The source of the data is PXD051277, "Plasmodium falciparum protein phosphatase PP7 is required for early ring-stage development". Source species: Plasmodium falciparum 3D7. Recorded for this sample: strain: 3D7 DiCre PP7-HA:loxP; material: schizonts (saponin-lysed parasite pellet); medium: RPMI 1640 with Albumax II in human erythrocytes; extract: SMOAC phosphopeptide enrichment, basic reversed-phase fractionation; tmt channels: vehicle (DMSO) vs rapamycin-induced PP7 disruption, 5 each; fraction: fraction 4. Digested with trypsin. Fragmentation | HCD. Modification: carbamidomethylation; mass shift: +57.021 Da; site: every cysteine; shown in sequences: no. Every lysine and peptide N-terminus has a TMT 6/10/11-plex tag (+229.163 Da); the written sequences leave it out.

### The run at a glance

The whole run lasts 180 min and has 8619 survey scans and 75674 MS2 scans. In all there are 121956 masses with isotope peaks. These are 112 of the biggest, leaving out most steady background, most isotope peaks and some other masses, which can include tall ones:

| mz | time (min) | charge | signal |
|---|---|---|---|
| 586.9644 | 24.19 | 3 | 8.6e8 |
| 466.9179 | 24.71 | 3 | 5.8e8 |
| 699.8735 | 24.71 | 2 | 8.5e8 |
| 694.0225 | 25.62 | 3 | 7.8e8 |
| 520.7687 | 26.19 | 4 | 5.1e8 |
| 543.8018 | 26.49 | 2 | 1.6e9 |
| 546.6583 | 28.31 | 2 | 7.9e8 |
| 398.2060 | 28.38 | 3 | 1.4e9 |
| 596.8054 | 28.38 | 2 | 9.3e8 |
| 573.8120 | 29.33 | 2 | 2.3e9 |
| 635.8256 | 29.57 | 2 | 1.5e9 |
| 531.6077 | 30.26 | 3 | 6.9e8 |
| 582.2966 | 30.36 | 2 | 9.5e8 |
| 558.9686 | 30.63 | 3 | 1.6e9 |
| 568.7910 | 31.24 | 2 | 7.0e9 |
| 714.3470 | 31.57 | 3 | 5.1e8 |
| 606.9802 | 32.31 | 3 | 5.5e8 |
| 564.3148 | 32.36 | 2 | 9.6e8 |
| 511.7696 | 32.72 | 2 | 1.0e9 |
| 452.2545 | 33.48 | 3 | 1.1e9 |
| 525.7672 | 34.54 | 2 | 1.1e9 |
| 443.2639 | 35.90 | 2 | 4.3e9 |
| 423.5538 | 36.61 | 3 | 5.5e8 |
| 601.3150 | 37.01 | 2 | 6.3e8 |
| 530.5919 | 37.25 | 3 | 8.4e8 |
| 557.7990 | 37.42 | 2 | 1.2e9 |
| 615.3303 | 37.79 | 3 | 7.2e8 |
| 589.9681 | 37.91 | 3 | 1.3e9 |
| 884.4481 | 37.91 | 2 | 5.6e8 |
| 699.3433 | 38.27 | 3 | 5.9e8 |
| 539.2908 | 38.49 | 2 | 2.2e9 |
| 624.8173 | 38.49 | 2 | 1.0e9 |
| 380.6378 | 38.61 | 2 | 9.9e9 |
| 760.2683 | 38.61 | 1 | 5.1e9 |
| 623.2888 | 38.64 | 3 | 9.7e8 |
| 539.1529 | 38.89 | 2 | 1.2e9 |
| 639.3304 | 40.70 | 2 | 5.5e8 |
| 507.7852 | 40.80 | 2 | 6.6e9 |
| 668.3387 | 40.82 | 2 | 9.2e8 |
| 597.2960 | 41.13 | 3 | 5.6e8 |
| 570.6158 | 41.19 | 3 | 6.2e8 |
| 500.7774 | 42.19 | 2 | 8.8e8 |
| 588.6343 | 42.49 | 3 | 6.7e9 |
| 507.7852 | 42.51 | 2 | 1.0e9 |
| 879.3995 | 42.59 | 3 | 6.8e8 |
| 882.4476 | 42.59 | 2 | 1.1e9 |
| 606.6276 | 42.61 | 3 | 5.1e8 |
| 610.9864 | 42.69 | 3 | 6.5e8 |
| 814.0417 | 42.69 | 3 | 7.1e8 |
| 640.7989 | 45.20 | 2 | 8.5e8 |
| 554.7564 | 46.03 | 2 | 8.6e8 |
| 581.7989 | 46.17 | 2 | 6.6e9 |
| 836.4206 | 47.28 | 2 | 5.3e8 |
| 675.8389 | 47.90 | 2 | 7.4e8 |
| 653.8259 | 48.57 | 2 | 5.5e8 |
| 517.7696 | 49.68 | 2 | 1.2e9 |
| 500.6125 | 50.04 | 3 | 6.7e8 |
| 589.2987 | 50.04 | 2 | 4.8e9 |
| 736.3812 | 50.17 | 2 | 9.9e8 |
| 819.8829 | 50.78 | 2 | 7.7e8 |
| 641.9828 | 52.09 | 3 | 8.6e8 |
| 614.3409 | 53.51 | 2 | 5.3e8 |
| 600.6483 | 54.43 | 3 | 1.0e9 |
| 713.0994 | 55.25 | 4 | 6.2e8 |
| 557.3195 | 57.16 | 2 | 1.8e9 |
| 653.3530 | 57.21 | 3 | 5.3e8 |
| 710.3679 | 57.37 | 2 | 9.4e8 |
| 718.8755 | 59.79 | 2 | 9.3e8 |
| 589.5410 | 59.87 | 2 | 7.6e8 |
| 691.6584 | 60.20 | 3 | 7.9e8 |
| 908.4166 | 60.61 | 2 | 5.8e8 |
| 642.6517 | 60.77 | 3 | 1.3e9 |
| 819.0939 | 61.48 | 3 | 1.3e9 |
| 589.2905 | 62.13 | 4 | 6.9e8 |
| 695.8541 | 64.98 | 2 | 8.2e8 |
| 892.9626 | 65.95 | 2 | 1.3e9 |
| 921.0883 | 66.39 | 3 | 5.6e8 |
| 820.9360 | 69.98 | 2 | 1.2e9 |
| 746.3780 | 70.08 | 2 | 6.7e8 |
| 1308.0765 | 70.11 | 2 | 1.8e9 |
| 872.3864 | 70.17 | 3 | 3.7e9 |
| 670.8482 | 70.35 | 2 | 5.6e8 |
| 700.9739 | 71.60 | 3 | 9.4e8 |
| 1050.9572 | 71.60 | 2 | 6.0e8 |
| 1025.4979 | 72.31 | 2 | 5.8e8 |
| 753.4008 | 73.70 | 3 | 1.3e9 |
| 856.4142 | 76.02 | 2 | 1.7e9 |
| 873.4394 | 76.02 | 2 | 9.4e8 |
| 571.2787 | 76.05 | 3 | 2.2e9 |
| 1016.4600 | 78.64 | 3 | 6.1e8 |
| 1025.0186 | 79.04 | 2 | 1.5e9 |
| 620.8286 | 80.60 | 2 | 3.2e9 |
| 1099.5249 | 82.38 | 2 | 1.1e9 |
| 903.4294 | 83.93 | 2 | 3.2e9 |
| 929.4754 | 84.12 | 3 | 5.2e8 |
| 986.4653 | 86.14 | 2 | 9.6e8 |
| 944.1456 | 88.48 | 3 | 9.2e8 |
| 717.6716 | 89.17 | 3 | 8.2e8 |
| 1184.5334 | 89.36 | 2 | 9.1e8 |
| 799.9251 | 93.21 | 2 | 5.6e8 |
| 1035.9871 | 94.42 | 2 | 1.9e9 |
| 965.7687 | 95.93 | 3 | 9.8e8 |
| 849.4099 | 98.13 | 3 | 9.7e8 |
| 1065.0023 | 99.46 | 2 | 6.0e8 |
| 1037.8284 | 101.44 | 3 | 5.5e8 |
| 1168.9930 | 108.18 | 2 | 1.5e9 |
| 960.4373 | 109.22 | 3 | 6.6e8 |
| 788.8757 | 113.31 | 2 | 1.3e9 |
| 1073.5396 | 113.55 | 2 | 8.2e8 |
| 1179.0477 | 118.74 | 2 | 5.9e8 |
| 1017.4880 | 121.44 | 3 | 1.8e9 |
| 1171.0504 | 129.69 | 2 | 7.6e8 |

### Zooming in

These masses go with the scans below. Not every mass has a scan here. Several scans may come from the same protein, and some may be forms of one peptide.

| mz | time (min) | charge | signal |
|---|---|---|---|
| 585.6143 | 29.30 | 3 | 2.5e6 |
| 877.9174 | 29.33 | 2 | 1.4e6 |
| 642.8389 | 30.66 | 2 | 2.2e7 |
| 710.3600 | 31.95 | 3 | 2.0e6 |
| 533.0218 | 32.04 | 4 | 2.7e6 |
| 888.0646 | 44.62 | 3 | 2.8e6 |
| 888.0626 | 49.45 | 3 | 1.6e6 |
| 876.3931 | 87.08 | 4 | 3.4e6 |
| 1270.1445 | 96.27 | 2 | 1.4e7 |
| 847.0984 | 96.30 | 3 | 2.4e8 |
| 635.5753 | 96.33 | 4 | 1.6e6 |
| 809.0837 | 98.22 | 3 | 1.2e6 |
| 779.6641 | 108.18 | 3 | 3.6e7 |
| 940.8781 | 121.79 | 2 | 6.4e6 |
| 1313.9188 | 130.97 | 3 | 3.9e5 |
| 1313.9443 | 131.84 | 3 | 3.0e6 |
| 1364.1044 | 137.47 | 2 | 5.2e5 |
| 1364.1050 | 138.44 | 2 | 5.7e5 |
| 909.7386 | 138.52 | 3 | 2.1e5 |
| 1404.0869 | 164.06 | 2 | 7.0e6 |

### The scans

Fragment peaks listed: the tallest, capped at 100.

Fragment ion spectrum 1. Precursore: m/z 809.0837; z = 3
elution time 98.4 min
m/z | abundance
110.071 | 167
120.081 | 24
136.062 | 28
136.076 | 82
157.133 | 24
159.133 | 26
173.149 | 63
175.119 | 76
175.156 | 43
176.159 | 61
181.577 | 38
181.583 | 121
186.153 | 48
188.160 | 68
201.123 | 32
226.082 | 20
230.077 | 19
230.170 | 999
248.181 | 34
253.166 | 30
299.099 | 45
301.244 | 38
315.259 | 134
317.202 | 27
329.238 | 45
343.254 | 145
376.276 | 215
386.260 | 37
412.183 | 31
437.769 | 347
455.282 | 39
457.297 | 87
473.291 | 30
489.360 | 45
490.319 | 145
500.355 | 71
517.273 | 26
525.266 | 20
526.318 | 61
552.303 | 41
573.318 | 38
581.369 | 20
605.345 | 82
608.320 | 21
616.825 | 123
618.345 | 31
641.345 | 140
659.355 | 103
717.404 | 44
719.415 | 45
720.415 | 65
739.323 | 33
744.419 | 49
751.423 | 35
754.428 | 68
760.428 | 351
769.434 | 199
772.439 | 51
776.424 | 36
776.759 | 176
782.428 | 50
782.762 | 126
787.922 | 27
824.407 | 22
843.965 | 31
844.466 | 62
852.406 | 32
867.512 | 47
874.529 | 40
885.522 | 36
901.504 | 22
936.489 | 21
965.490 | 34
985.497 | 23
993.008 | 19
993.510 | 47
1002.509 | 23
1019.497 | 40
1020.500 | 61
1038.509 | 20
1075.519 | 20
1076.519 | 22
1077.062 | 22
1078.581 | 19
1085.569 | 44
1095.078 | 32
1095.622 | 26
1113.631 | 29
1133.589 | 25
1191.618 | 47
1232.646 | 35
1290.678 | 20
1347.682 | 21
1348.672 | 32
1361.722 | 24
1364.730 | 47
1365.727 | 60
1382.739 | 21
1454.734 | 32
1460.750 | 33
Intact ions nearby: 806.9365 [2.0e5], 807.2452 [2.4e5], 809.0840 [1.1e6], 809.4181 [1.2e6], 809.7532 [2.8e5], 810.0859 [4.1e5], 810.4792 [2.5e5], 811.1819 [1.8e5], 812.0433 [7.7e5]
Peptide: INS(ph)DIIIDENDIRDNK
Confidence: confident
Not ruled out: none
Source protein: Cation diffusion facilitator family protein, putative (PF3D7_0715900, Q8IBU1)
Assignments: {"376.276": "y1", "490.319": "y2", "605.345": "y3", "874.529": "y5", "437.769": "y5^2", "552.303": "y7^2", "1232.646": "y8", "616.825": "y8^2", "1460.750": "y10", "843.965": "y12^2", "343.254": "b1", "457.297": "b2", "739.323": "b4", "852.406": "b5", "965.490": "b6", "1078.581": "b7", "473.291": "y2-NH3", "744.419": "y4-NH3", "993.008": "y15-H3PO4^2", "526.318": "b3-H3PO4", "641.345": "b4-H3PO4", "754.428": "b5-H3PO4", "867.512": "b6-H3PO4", "1095.622": "b8-H3PO4", "315.259": "a1", "824.407": "a5", "776.424": "p-H3PO4^3", "230.170": "tag ion", "844.466": "y12^2+i"}

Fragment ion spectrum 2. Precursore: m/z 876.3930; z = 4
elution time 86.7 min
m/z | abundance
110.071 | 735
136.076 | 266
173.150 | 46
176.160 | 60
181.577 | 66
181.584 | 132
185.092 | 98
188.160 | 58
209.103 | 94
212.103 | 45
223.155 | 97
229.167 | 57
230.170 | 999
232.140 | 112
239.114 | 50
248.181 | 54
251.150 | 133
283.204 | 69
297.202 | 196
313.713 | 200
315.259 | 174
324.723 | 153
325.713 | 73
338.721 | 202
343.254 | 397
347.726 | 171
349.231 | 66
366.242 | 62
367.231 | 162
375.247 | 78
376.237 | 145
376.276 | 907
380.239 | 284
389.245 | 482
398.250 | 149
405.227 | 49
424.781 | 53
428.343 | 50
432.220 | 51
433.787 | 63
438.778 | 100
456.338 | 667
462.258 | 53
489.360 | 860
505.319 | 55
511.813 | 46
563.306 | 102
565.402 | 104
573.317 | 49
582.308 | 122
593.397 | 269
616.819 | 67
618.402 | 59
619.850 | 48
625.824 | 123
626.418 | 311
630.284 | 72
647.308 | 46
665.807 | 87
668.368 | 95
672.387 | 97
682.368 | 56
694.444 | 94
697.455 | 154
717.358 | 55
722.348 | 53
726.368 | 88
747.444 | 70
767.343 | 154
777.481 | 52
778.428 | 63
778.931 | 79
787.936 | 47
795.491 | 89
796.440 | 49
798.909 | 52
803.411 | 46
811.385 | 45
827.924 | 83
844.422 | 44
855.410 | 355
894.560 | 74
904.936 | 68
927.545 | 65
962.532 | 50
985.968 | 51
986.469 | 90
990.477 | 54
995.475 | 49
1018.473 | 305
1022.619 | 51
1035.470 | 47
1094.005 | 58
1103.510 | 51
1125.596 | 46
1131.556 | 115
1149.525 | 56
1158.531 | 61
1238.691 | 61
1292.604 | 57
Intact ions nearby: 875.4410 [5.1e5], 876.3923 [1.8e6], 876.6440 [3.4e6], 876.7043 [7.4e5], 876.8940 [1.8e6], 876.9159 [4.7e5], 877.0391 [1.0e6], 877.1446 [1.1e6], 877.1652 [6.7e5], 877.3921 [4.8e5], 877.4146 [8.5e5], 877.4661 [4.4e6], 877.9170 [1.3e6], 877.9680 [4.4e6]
Peptide: ILHTTVQTDY(ph)S(ph)S(ph)NRSNCETEAHLK
Confidence: possible
Not ruled out: ILHTTVQTDYS(ph)S(ph)NRS(ph)NCETEAHLK (unlikely); ILHTTVQTDY(ph)SS(ph)NRS(ph)NCETEAHLK (unlikely); ILHTTVQTDY(ph)S(ph)SNRS(ph)NCETEAHLK (unlikely)
Source protein: Cation diffusion facilitator family protein, putative (PF3D7_0715900, Q8IBU1)
Assignments, assuming the first: {"376.276": "y1", "489.360": "y2", "626.418": "y3", "313.713": "y3^2", "697.455": "y4", "349.231": "y4^2", "927.545": "y6", "844.422": "y12^2", "343.254": "b1", "456.338": "b2", "593.397": "b3", "297.202": "b3^2", "694.444": "b4", "347.726": "b4^2", "795.491": "b5", "398.250": "b5^2", "894.560": "b6", "1022.619": "b7", "511.813": "b7^2", "1238.691": "b9", "619.850": "b9^2", "338.721": "b4-H2O^2", "777.481": "b5-H2O", "389.245": "b5-H2O^2", "438.778": "b6-H2O^2", "315.259": "a1", "428.343": "a2", "565.402": "a3", "209.103": "internal-AH", "223.155": "internal-LH-CO", "239.114": "internal-HT", "251.150": "internal-LH", "110.071": "Imm-H", "136.076": "Imm-Y", "230.170": "tag ion"}

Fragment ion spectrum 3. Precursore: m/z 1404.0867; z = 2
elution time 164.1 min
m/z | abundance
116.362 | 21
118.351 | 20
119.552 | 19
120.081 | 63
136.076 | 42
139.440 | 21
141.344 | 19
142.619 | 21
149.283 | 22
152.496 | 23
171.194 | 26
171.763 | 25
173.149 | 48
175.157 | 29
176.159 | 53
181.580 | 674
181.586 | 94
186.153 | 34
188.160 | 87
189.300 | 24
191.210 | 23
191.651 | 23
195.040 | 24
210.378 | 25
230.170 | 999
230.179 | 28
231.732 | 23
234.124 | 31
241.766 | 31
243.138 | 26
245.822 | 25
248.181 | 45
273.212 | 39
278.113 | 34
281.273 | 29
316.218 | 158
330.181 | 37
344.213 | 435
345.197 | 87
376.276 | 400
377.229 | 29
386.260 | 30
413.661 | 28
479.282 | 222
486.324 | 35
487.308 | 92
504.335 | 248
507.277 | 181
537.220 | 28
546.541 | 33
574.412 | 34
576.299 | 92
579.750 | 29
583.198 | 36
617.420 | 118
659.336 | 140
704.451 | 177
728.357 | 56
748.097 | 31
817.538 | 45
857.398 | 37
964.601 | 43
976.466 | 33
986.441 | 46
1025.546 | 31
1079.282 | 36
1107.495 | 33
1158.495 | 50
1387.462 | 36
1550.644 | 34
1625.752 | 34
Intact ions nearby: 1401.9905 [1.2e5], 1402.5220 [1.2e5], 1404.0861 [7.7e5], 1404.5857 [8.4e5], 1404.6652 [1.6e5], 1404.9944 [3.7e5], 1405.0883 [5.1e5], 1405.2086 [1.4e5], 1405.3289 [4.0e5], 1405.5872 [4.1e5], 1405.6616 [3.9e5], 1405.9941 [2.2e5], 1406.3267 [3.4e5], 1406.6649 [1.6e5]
Peptide: NYS(ph)T(ph)S(ph)EEGDNYNFLSIQK
Confidence: possible
Not ruled out: NYS(ph)TS(ph)EEGDNY(ph)NFLSIQK (unlikely); NYS(ph)T(ph)SEEGDNY(ph)NFLSIQK (unlikely)
Source protein: RING zinc finger protein, putative (PF3D7_0415800, Q8I1S9)
Assignments, assuming the first: {"376.276": "y1", "504.335": "y2", "617.420": "y3", "704.451": "y4", "817.538": "y5", "964.601": "y6", "344.213": "b1", "507.277": "b2", "486.324": "y2-H2O", "487.308": "y2-NH3", "576.299": "b3-H3PO4", "316.218": "a1", "479.282": "a2", "120.081": "Imm-F", "136.076": "Imm-Y", "230.170": "tag ion"}

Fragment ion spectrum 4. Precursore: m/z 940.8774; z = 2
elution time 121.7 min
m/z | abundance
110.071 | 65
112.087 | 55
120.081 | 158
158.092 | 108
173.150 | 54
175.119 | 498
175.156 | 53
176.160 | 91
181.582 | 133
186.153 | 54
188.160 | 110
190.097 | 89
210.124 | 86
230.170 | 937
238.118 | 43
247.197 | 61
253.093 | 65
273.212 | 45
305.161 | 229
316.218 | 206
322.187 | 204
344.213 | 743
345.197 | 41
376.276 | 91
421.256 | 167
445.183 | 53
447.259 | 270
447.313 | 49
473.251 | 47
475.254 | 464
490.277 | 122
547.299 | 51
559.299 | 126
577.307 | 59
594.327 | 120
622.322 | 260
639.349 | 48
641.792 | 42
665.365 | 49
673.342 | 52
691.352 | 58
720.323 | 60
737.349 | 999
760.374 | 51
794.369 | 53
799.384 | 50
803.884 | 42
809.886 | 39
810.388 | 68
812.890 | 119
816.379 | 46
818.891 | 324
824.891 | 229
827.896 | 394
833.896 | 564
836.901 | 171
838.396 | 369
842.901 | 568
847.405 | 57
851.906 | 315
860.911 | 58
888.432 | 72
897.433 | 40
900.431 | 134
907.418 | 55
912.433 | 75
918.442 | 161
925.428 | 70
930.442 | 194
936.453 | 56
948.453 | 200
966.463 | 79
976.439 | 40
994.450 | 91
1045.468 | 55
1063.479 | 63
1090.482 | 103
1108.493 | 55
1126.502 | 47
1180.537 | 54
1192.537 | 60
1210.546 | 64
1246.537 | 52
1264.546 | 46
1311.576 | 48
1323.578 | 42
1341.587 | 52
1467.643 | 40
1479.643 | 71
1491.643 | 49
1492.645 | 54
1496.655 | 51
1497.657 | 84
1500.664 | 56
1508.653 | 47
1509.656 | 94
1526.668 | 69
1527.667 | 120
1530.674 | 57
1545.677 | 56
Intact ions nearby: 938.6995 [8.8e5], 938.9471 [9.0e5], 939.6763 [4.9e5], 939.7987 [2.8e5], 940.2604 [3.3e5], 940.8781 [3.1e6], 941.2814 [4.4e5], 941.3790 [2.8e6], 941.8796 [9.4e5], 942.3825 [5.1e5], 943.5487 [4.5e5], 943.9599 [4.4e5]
Peptide: NMFDTSS(ph)NSS(ph)VFR
Confidence: likely
Not ruled out: NMFDTS(ph)SNSS(ph)VFR (unlikely)
Source protein: Serine/threonine-protein phosphatase (PF3D7_1466100, Q8IKH5)
Assignments, assuming the first: {"175.119": "y1", "322.187": "y2", "421.256": "y3", "344.213": "b1", "475.254": "b2", "622.322": "b3", "737.349": "b4", "838.396": "b5", "925.428": "b6", "158.092": "y1-NH3", "305.161": "y2-NH3", "490.277": "y4-H3PO4", "577.307": "y5-H3PO4", "691.352": "y6-H3PO4", "720.323": "b4-NH3", "907.418": "b6-H2O", "994.450": "b7-H3PO4", "1108.493": "b8-H3PO4", "316.218": "a1", "447.259": "a2", "594.327": "a3", "897.433": "a6", "112.087": "Imm-R-NH3", "120.081": "Imm-F", "230.170": "tag ion"}

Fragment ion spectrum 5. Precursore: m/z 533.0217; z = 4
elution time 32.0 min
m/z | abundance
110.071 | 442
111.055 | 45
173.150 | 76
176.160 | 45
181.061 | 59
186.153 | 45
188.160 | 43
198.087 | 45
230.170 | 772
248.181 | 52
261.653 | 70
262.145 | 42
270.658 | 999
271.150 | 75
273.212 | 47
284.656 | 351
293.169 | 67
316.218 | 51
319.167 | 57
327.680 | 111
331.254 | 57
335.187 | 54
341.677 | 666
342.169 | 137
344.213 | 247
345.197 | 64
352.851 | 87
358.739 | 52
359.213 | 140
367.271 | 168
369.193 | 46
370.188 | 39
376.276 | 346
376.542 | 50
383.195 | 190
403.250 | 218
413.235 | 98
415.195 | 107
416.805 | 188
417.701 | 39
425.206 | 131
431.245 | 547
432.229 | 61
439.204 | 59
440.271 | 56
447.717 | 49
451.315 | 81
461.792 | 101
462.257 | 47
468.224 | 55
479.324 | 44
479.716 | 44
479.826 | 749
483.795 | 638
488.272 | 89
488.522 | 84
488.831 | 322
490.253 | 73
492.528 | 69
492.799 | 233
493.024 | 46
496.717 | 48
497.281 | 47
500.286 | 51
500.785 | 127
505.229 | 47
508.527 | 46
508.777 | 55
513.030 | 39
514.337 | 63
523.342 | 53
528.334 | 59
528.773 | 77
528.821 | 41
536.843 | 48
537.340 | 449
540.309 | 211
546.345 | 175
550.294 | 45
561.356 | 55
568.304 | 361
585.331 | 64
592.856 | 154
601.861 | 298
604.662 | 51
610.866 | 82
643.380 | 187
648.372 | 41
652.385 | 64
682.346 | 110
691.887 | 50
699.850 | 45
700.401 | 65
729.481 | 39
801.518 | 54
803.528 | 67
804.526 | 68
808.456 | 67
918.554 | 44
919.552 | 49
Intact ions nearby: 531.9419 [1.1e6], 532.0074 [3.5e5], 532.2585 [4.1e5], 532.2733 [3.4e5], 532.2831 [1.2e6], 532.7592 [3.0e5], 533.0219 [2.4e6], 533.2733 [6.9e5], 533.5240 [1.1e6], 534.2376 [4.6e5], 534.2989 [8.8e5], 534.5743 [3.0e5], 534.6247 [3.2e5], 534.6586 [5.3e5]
Peptide: NSHNM(ox)EN(deam)GS(ph)VKK
Confidence: probable
Not ruled out: none
Source protein: Cation diffusion facilitator family protein, putative (PF3D7_0715900, Q8IBU1)
Assignments: {"376.276": "y1", "367.271": "y2^2", "416.805": "y3^2", "344.213": "b1", "431.245": "b2", "568.304": "b3", "284.656": "b3^2", "682.346": "b4", "341.677": "b4^2", "415.195": "b5^2", "479.716": "b6^2", "451.315": "y4-H3PO4^2", "479.826": "y5-H3PO4^2", "537.340": "y6-H3PO4^2", "601.861": "y7-H3PO4^2", "413.235": "b2-H2O", "550.294": "b3-H2O", "316.218": "a1", "403.250": "a2", "540.309": "a3", "508.527": "p-H3PO4^4", "110.071": "Imm-H", "230.170": "tag ion", "508.777": "p-H3PO4^4+i"}

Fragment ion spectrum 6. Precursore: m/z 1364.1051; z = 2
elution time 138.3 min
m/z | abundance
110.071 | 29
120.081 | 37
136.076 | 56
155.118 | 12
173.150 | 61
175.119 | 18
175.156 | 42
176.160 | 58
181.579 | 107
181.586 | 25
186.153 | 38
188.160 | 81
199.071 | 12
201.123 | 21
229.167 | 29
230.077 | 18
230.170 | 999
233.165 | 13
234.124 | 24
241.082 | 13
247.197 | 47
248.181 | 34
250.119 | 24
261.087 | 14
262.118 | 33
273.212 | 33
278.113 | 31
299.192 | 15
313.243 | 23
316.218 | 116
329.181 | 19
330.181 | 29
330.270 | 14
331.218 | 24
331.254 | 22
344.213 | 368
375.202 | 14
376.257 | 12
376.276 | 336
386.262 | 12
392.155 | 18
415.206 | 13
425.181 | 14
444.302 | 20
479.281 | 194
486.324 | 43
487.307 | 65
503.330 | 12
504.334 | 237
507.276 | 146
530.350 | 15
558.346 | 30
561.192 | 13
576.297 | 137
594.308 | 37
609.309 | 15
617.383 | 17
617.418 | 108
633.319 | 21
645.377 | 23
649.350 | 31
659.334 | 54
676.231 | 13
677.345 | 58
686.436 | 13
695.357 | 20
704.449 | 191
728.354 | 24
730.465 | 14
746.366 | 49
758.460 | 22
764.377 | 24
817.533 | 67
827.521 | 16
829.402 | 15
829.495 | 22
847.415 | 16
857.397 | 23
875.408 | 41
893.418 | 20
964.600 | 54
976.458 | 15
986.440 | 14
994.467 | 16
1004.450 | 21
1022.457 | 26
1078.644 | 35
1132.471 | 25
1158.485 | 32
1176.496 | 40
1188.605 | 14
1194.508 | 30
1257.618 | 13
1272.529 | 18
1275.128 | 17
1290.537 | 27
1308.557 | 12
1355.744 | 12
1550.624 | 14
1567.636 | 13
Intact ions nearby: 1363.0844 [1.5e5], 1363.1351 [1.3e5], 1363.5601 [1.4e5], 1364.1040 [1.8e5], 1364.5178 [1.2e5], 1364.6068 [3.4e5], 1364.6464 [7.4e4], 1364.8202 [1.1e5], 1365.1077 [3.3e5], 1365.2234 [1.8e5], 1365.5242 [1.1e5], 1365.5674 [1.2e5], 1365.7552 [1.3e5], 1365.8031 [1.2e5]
Peptide: NYSTS(ph)EEGDNY(ph)NFLSIQK
Confidence: probable
Not ruled out: NYST(ph)SEEGDNY(ph)NFLSIQK (unlikely)
Source protein: RING zinc finger protein, putative (PF3D7_0415800, Q8I1S9)
Assignments, assuming the first: {"376.276": "y1", "504.334": "y2", "617.418": "y3", "704.449": "y4", "817.533": "y5", "964.600": "y6", "1078.644": "y7", "344.213": "b1", "507.276": "b2", "594.308": "b3", "695.357": "b4", "486.324": "y2-H2O", "487.307": "y2-NH3", "686.436": "y4-H2O", "576.297": "b3-H2O", "677.345": "b4-H2O", "764.377": "b5-H3PO4", "893.418": "b6-H3PO4", "1022.457": "b7-H3PO4", "1194.508": "b9-H3PO4", "1308.557": "b10-H3PO4", "316.218": "a1", "479.281": "a2", "201.123": "internal-LS", "230.077": "internal-DN", "234.124": "internal-NF-CO", "262.118": "internal-NF", "329.181": "internal-SIQ", "375.202": "internal-NFL", "120.081": "Imm-F", "136.076": "Imm-Y", "230.170": "tag ion"}

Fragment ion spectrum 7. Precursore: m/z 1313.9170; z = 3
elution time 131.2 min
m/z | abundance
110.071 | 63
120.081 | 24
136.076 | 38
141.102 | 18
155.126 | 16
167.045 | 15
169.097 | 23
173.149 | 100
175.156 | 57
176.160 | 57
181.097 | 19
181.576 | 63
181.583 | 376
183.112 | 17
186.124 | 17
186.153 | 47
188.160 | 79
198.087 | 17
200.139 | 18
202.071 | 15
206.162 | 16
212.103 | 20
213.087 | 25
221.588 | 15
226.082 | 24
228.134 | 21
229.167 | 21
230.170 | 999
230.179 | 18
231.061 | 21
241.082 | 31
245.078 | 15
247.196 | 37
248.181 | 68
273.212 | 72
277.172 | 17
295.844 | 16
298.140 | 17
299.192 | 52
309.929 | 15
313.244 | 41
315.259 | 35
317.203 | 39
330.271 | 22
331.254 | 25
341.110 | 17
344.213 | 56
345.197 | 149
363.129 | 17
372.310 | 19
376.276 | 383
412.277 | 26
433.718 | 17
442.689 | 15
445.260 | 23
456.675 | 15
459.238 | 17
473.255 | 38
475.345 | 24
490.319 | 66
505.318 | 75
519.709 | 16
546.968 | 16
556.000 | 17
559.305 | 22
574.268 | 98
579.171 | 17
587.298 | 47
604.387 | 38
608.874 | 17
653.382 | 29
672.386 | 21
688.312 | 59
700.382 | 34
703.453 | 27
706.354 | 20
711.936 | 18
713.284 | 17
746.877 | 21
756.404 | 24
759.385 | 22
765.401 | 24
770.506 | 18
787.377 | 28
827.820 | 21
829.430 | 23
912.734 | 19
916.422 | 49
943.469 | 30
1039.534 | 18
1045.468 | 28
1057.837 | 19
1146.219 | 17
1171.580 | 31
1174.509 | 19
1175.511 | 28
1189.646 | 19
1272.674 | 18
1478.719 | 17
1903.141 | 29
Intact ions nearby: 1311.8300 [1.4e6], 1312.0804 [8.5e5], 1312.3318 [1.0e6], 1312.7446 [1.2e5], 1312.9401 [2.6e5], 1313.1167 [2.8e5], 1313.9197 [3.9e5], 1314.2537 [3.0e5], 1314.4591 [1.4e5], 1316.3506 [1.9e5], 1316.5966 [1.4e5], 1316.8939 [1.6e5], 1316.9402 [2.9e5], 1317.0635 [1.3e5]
Peptide: NENIENIDVAY(ph)M(ox)QDIYEMERSYQ(deam)MEEK
Confidence: unlikely
Not ruled out: NENIENIDVAY(ph)M(ox)Q(deam)DIYEMERSYQMEEK (unlikely); NENIENIDVAYM(ox)QDIYEMERS(ph)YQMEEK via the M+1 peak (unlikely); NENIENIDVAY(ph)MQDIYEM(ox)ERSYQMEEK via the M+1 peak (unlikely)
Source protein: RING zinc finger protein, putative (PF3D7_0415800, Q8I1S9), if the peptide is right
Assignments, assuming the first: {"376.276": "y1", "505.318": "y2", "765.401": "y4", "344.213": "b1", "473.255": "b2", "587.298": "b3", "700.382": "b4", "829.430": "b5", "943.469": "b6", "1171.580": "b8", "1039.534": "b7-NH3", "445.260": "a2", "559.305": "a3", "672.386": "a4", "136.076": "Imm-Y", "230.170": "tag ion"}

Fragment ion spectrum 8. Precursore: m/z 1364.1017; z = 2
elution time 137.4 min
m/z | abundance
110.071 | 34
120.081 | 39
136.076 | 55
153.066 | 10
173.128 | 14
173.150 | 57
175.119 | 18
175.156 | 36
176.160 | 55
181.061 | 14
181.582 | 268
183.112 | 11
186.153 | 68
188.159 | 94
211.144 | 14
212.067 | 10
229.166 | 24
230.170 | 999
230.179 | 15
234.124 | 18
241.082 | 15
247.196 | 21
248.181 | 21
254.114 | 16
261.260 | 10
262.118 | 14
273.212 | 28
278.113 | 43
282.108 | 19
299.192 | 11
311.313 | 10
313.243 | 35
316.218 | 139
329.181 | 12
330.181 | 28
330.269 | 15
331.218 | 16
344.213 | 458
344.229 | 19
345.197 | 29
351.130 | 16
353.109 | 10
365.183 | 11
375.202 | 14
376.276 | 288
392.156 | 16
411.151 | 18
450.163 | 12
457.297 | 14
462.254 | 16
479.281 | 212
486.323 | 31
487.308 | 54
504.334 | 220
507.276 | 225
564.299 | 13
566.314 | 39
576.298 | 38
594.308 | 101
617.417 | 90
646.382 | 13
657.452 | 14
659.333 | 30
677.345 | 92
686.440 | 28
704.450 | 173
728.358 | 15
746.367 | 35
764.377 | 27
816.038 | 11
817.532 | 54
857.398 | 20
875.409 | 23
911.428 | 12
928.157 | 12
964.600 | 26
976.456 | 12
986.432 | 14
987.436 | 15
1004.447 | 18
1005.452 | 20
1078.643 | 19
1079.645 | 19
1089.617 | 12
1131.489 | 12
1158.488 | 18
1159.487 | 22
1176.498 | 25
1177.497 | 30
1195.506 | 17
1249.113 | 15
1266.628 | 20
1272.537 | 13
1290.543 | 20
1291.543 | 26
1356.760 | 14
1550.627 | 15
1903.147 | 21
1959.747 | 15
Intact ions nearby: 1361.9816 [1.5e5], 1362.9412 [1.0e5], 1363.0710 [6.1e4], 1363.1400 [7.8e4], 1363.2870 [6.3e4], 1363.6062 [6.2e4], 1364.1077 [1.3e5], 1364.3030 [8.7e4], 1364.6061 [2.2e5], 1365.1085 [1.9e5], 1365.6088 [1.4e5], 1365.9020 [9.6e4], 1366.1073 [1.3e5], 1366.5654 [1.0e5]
Peptide: NYST(ph)SEEGDNY(ph)NFLSIQK
Confidence: possible
Not ruled out: NYSTS(ph)EEGDNY(ph)NFLSIQK (unlikely); NYST(ph)S(ph)EEGDNYNFLSIQK (unlikely)
Source protein: RING zinc finger protein, putative (PF3D7_0415800, Q8I1S9)
Assignments, assuming the first: {"376.276": "y1", "504.334": "y2", "617.417": "y3", "704.450": "y4", "817.532": "y5", "964.600": "y6", "1078.643": "y7", "344.213": "b1", "507.276": "b2", "594.308": "b3", "486.323": "y2-H2O", "487.308": "y2-NH3", "686.440": "y4-H2O", "576.298": "b3-H2O", "677.345": "b4-H3PO4", "764.377": "b5-H3PO4", "316.218": "a1", "479.281": "a2", "566.314": "a3", "234.124": "internal-NF-CO", "262.118": "internal-NF", "329.181": "internal-SIQ", "375.202": "internal-NFL", "120.081": "Imm-F", "136.076": "Imm-Y", "230.170": "tag ion", "1079.645": "y7+i"}

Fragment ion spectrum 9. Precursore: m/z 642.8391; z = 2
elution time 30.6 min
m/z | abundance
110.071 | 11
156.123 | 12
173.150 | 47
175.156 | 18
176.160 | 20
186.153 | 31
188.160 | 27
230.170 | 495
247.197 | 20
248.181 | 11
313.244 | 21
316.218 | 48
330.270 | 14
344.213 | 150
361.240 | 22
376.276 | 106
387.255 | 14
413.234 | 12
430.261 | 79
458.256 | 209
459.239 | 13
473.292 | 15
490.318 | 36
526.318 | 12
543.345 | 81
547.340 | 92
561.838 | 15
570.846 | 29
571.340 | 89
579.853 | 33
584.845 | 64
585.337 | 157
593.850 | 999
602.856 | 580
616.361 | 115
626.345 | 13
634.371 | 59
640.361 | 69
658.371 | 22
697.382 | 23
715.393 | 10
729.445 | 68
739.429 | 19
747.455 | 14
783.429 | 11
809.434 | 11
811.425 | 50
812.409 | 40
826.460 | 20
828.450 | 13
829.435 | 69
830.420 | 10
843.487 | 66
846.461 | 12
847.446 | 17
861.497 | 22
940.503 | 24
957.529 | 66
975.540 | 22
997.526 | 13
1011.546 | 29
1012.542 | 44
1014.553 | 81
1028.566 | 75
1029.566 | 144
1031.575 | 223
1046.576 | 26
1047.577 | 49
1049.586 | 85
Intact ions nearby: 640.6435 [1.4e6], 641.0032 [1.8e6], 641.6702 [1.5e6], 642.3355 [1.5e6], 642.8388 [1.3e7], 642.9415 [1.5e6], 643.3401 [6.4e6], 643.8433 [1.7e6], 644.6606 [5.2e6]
Peptide: NNIS(ph)GNK
Confidence: confident
Not ruled out: none
Source protein: Cation diffusion facilitator family protein, putative (PF3D7_0715900, Q8IBU1)
Assignments: {"376.276": "y1", "490.318": "y2", "547.340": "y3", "344.213": "b1", "458.256": "b2", "571.340": "b3", "473.292": "y2-NH3", "616.361": "y4-H3PO4", "729.445": "y5-H3PO4", "843.487": "y6-H3PO4", "640.361": "b4-H3PO4", "697.382": "b5-H3PO4", "811.425": "b6-H3PO4", "316.218": "a1", "430.261": "a2", "543.345": "a3", "593.850": "p-H3PO4^2", "230.170": "tag ion"}

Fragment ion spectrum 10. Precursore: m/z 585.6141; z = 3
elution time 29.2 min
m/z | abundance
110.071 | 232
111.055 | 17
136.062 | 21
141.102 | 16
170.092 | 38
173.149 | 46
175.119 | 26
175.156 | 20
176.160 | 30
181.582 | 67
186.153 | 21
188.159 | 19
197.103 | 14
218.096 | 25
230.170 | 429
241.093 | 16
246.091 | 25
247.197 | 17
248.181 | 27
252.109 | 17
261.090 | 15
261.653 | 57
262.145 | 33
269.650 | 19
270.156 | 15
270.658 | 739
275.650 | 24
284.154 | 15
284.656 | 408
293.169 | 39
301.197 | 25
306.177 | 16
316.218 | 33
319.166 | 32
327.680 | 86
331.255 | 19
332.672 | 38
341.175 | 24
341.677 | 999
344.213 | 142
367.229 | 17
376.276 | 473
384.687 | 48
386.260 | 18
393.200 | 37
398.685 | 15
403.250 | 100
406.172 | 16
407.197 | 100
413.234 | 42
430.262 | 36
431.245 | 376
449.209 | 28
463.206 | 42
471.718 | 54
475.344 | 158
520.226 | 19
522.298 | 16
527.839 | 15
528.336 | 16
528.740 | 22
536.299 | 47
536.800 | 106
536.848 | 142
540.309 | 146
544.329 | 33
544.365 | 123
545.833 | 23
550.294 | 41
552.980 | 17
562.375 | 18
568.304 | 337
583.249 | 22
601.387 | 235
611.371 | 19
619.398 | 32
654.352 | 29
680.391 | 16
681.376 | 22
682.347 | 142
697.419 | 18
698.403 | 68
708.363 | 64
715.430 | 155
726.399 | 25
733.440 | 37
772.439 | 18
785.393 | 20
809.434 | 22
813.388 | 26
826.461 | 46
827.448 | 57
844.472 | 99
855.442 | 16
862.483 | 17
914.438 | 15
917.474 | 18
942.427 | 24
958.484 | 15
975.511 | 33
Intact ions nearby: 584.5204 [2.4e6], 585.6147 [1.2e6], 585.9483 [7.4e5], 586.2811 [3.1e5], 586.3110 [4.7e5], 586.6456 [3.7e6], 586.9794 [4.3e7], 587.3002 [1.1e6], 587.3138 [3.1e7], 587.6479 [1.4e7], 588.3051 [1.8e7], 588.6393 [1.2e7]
Compared with scan 5, this peptide measures about 374.24 Da lighter. Shared peaks include scan 5's b1, b2, b3, b3^2, b4, b4^2 and y1.
Peptide: NSHNMENGS(ph)VK
Confidence: confident
Not ruled out: none
Source protein: Cation diffusion facilitator family protein, putative (PF3D7_0715900, Q8IBU1)
Assignments: {"376.276": "y1", "475.344": "y2", "344.213": "b1", "431.245": "b2", "568.304": "b3", "284.656": "b3^2", "682.347": "b4", "341.677": "b4^2", "813.388": "b5", "407.197": "b5^2", "942.427": "b6", "471.718": "b6^2", "528.740": "b7^2", "544.365": "y3-H3PO4", "601.387": "y4-H3PO4", "301.197": "y4-H3PO4^2", "715.430": "y5-H3PO4", "844.472": "y6-H3PO4", "975.511": "y7-H3PO4", "413.234": "b2-H2O", "550.294": "b3-H2O", "275.650": "b3-H2O^2", "332.672": "b4-H2O^2", "398.685": "b5-NH3^2", "463.206": "b6-NH3^2", "520.226": "b7-NH3^2", "316.218": "a1", "403.250": "a2", "540.309": "a3", "654.352": "a4", "785.393": "a5", "914.438": "a6", "218.096": "internal-NM-CO", "246.091": "internal-NM", "252.109": "internal-HN", "261.090": "internal-ME", "110.071": "Imm-H", "230.170": "tag ion"}

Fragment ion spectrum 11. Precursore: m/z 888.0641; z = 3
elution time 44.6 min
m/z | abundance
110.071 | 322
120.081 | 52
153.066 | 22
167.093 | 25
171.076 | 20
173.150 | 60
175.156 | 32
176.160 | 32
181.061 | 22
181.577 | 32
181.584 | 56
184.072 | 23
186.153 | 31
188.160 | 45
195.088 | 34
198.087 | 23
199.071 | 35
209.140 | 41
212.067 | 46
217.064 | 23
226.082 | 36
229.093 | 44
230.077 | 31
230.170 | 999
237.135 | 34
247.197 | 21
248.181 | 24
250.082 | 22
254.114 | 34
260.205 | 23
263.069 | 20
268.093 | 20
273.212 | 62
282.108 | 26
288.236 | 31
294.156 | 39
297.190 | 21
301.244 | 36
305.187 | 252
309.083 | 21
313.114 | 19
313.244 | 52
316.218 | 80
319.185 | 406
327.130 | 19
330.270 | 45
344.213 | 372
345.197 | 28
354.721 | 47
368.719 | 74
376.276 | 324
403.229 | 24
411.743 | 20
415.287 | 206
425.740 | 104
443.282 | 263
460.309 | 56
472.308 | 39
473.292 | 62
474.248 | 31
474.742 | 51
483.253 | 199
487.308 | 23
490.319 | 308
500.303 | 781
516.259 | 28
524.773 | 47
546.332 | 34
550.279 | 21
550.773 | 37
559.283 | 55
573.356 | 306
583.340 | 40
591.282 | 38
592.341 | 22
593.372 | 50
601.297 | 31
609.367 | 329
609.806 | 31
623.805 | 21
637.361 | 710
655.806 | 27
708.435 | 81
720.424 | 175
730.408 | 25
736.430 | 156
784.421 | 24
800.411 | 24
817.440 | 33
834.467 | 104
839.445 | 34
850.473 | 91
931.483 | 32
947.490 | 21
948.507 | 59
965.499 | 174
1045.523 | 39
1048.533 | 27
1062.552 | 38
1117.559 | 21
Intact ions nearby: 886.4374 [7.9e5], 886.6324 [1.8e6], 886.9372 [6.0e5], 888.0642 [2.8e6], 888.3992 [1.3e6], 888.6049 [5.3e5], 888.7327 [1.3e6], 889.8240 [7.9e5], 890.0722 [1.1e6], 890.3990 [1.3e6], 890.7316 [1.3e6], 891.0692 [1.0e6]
Peptide: NVGHVNDM(ox)S(ph)EQNNNFM(ox)NK
Confidence: confident
Not ruled out: none
Source protein: Cation diffusion facilitator family protein, putative (PF3D7_0715900, Q8IBU1)
Assignments: {"376.276": "y1", "490.319": "y2", "784.421": "y4", "344.213": "b1", "443.282": "b2", "500.303": "b3", "637.361": "b4", "319.185": "b4^2", "736.430": "b5", "368.719": "b5^2", "850.473": "b6", "425.740": "b6^2", "965.499": "b7", "483.253": "b7^2", "473.292": "y2-NH3", "573.356": "y3-CH4SO", "720.424": "y4-CH4SO", "834.467": "y5-CH4SO", "948.507": "y6-CH4SO", "1062.552": "y7-CH4SO", "947.490": "b7-H2O", "474.248": "b7-H2O^2", "474.742": "b7-NH3^2", "1048.533": "b8-CH4SO", "591.282": "b9-H3PO4^2", "655.806": "b10-H3PO4^2", "316.218": "a1", "415.287": "a2", "472.308": "a3", "609.367": "a4", "708.435": "a5", "167.093": "internal-GH-CO", "195.088": "internal-GH", "209.140": "internal-HV-CO", "229.093": "internal-NN", "230.077": "internal-ND", "237.135": "internal-HV", "263.069": "internal-DM(ox)", "294.156": "internal-VGH", "110.071": "Imm-H", "120.081": "Imm-F", "230.170": "tag ion"}

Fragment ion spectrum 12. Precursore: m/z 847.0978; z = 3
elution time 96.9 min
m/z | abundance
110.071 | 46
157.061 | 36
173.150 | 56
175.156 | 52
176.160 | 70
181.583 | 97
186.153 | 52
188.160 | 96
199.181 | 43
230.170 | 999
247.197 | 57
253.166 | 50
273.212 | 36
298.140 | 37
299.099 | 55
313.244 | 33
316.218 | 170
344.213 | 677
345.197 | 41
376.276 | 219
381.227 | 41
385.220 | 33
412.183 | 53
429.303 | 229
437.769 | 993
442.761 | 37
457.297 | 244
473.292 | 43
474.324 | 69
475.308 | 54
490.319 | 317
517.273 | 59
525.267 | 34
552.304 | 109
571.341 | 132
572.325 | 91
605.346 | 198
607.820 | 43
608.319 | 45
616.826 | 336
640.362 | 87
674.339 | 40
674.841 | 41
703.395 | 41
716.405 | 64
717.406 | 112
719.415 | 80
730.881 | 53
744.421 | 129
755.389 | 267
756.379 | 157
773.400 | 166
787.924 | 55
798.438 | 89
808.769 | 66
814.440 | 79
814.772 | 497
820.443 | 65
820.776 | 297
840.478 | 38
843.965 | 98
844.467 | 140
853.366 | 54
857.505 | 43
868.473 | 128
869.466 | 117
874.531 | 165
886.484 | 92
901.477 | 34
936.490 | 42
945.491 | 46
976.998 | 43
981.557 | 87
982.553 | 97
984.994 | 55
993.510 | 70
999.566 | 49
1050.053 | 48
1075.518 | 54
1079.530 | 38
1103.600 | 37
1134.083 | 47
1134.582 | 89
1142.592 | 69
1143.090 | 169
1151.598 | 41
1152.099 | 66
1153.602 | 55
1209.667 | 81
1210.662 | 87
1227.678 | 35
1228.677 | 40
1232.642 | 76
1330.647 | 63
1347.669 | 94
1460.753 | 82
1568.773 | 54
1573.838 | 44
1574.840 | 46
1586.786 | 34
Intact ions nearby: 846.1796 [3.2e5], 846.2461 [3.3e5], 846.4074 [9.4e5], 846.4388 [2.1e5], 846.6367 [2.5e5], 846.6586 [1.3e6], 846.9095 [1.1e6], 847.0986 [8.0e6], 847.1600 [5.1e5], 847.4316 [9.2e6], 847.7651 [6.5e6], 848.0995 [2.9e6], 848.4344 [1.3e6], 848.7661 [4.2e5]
Relative to scan 1, this peptide measures about 114.04 Da heavier. The peaks in common include scan 1's y3, y5, y5^2, y7^2, y8, y8^2, y10 and y12^2. Moved by the same mass: scan 1's b1 to 457.297 (b2 here), b2 to 571.341 (b3 here), b4 to 853.366 (b5 here), b6 to 1079.530 (b7 here).
Peptide: NINS(ph)DIIIDENDIRDNK
Confidence: confident
Not ruled out: none
Source protein: Cation diffusion facilitator family protein, putative (PF3D7_0715900, Q8IBU1)
Assignments: {"376.276": "y1", "490.319": "y2", "605.346": "y3", "381.227": "y4^2", "874.531": "y5", "437.769": "y5^2", "1103.600": "y7", "552.304": "y7^2", "1232.642": "y8", "616.826": "y8^2", "1347.669": "y9", "674.339": "y9^2", "1460.753": "y10", "730.881": "y10^2", "1573.838": "y11", "843.965": "y12^2", "901.477": "y13^2", "344.213": "b1", "457.297": "b2", "571.341": "b3", "853.366": "b5", "1079.530": "b7", "473.292": "y2-NH3", "744.421": "y4-NH3", "857.505": "y5-NH3", "607.820": "y8-H2O^2", "1330.647": "y9-NH3", "640.362": "b4-H3PO4", "755.389": "b5-H3PO4", "868.473": "b6-H3PO4", "981.557": "b7-H3PO4", "1209.667": "b9-H3PO4", "316.218": "a1", "429.303": "a2", "814.440": "p-H3PO4^3", "385.220": "internal-DIR", "230.170": "tag ion", "608.319": "y8-H2O^2+i", "674.841": "y9^2+i", "844.467": "y12^2+i", "982.553": "b7-H3PO4+i", "1210.662": "b9-H3PO4+i", "1574.840": "y11+i"}

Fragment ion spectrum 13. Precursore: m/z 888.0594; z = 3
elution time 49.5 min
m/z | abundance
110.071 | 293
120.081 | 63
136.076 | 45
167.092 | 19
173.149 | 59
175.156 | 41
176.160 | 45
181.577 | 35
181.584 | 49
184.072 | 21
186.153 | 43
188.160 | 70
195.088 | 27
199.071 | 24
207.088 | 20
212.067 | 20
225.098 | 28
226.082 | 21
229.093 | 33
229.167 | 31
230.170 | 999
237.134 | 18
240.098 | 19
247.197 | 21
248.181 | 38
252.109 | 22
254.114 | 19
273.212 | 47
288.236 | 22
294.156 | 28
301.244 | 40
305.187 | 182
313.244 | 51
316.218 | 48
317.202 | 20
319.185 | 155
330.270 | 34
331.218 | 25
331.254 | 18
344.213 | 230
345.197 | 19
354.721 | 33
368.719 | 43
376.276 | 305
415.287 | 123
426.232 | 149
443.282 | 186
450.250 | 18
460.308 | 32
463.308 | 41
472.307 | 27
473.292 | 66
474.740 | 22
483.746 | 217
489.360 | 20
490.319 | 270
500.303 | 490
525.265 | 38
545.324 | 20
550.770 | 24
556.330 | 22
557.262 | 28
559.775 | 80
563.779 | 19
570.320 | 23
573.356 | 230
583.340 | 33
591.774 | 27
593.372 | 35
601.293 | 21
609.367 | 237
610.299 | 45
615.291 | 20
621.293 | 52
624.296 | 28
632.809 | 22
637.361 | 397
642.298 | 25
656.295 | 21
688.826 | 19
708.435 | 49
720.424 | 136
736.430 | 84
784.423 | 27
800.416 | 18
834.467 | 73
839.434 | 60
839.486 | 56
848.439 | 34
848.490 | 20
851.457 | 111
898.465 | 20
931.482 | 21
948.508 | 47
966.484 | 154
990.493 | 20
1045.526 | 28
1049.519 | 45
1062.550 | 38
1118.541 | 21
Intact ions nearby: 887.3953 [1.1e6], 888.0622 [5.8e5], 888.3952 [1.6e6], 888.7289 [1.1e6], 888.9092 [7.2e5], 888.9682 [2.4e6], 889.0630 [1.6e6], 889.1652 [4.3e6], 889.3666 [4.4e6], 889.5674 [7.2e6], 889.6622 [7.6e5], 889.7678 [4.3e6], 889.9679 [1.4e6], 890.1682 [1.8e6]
The same precursor as scan 11, but 5 min later. The peaks in common include scan 11's b3, b4, b4^2, b5, b5^2, y1, y2 and y4.
Peptide: NVGHVNDM(ox)S(ph)EQNNNFM(ox)NK
Confidence: likely
Not ruled out: NVGHVDNM(ox)S(ph)EQNNNFM(ox)NK (unlikely)
Source protein: Cation diffusion facilitator family protein, putative (PF3D7_0715900, Q8IBU1), if the peptide is right
Assignments, assuming the first: {"376.276": "y1", "490.319": "y2", "784.423": "y4", "898.465": "y5", "563.779": "y7^2", "344.213": "b1", "443.282": "b2", "500.303": "b3", "637.361": "b4", "319.185": "b4^2", "736.430": "b5", "368.719": "b5^2", "473.292": "y2-NH3", "573.356": "y3-CH4SO", "720.424": "y4-CH4SO", "834.467": "y5-CH4SO", "948.508": "y6-CH4SO", "1062.550": "y7-CH4SO", "474.740": "b7-NH3^2", "316.218": "a1", "415.287": "a2", "472.307": "a3", "609.367": "a4", "708.435": "a5", "294.156": "internal-VGH", "110.071": "Imm-H", "120.081": "Imm-F", "230.170": "tag ion"}

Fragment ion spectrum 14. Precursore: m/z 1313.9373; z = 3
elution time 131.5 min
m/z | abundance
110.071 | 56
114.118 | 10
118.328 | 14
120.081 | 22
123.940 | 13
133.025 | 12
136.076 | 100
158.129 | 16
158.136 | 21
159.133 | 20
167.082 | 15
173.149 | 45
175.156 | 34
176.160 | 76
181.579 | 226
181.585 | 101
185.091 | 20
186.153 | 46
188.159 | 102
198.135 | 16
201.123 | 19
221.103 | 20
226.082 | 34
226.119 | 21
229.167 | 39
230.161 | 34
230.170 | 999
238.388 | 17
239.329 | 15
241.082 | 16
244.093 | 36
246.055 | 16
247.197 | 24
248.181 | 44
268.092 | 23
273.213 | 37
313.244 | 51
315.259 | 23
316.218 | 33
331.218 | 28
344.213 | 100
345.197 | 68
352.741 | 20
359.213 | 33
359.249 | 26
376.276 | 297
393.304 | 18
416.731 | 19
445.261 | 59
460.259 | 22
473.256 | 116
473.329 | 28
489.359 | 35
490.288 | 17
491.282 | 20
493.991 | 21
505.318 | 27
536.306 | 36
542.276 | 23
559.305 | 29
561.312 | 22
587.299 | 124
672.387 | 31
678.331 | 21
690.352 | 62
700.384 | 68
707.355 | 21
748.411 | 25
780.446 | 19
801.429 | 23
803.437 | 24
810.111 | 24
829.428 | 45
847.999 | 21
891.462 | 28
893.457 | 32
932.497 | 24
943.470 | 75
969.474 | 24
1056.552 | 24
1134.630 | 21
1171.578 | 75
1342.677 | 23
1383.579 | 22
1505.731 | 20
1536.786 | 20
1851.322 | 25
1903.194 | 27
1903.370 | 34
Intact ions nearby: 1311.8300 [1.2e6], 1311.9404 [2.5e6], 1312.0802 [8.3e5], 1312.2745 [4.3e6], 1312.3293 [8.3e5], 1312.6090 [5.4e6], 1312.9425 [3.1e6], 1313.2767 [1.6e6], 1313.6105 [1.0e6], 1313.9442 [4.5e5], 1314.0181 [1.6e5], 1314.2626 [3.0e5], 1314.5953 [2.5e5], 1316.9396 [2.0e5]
Peptide: NENIENIDVAY(ph)MQDIYEM(ox)ERSYQMEEK via the M+1 peak
Confidence: unlikely
Not ruled out: NENIENIDVAYM(ox)QDIYEMERS(ph)YQMEEK via the M+1 peak (unlikely); NENIENIDVAYM(ox)QDIYEMERSY(ph)QMEEK via the M+1 peak (unlikely); NENIENIDVAYM(ox)QDIY(ph)EMERSYQMEEK via the M+1 peak (unlikely)
Source protein: RING zinc finger protein, putative (PF3D7_0415800, Q8I1S9), if the peptide is right
Assignments, assuming the first: {"376.276": "y1", "505.318": "y2", "893.457": "y5", "344.213": "b1", "473.256": "b2", "587.299": "b3", "700.384": "b4", "829.428": "b5", "943.470": "b6", "1056.552": "b7", "1171.578": "b8", "359.249": "y1-NH3", "316.218": "a1", "445.261": "a2", "559.305": "a3", "672.387": "a4", "801.429": "a5", "136.076": "Imm-Y", "230.170": "tag ion"}

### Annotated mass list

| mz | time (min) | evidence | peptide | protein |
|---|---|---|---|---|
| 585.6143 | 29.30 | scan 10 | NSHNMENGS(ph)VK | Cation diffusion facilitator family protein, putative (Q8IBU1) |
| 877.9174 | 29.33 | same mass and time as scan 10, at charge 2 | NSHNMENGS(ph)VK | Cation diffusion facilitator family protein, putative (Q8IBU1) |
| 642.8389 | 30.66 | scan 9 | NNIS(ph)GNK | Cation diffusion facilitator family protein, putative (Q8IBU1) |
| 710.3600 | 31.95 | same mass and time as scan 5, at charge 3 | NSHNM(ox)EN(deam)GS(ph)VKK | Cation diffusion facilitator family protein, putative (Q8IBU1) |
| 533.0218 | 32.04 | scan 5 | NSHNM(ox)EN(deam)GS(ph)VKK | Cation diffusion facilitator family protein, putative (Q8IBU1) |
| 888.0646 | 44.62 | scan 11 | NVGHVNDM(ox)S(ph)EQNNNFM(ox)NK | Cation diffusion facilitator family protein, putative (Q8IBU1) |
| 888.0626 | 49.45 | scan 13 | NVGHVNDM(ox)S(ph)EQNNNFM(ox)NK (uncertain) | Cation diffusion facilitator family protein, putative (Q8IBU1), if the peptide is right |
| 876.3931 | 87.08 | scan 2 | ILHTTVQTDY(ph)S(ph)S(ph)NRSNCETEAHLK (site uncertain) | Cation diffusion facilitator family protein, putative (Q8IBU1) |
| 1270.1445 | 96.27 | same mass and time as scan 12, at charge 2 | NINS(ph)DIIIDENDIRDNK | Cation diffusion facilitator family protein, putative (Q8IBU1) |
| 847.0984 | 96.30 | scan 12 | NINS(ph)DIIIDENDIRDNK | Cation diffusion facilitator family protein, putative (Q8IBU1) |
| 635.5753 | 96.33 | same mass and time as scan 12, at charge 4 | NINS(ph)DIIIDENDIRDNK | Cation diffusion facilitator family protein, putative (Q8IBU1) |
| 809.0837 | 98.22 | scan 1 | INS(ph)DIIIDENDIRDNK | Cation diffusion facilitator family protein, putative (Q8IBU1) |
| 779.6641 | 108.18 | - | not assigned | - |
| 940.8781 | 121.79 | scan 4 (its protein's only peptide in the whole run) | NMFDTSS(ph)NSS(ph)VFR (site uncertain) | Serine/threonine-protein phosphatase (Q8IKH5) (rests on one peptide) |
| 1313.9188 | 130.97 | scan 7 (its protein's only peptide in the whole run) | NENIENIDVAY(ph)M(ox)QDIYEMERSYQ(deam)MEEK (only a guess) | RING zinc finger protein, putative (Q8I1S9), if the peptide is right (rests on one peptide) |
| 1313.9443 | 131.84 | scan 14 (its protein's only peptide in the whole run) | NENIENIDVAY(ph)MQDIYEM(ox)ERSYQMEEK via the M+1 peak (only a guess) | RING zinc finger protein, putative (Q8I1S9), if the peptide is right (rests on one peptide) |
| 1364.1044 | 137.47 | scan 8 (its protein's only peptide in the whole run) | NYST(ph)SEEGDNY(ph)NFLSIQK (site uncertain) | RING zinc finger protein, putative (Q8I1S9) (rests on one peptide) |
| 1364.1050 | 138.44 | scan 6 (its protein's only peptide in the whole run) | NYSTS(ph)EEGDNY(ph)NFLSIQK (site uncertain) | RING zinc finger protein, putative (Q8I1S9) (rests on one peptide) |
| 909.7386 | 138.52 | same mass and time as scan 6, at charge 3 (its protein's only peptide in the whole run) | NYSTS(ph)EEGDNY(ph)NFLSIQK (site uncertain) | RING zinc finger protein, putative (Q8I1S9) (rests on one peptide) |
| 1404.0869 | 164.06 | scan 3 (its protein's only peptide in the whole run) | NYS(ph)T(ph)S(ph)EEGDNYNFLSIQK (site uncertain) | RING zinc finger protein, putative (Q8I1S9) (rests on one peptide) |

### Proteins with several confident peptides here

- Scans 1, 2, 5, 9, 10, 11 and 12: 7 peptides of Cation diffusion facilitator family protein, putative (PF3D7_0715900, Q8IBU1). These scans cover residues 196-207, 216-239, 262-279 and 525-548 of its 556 residues. Scan 13 may belong here too.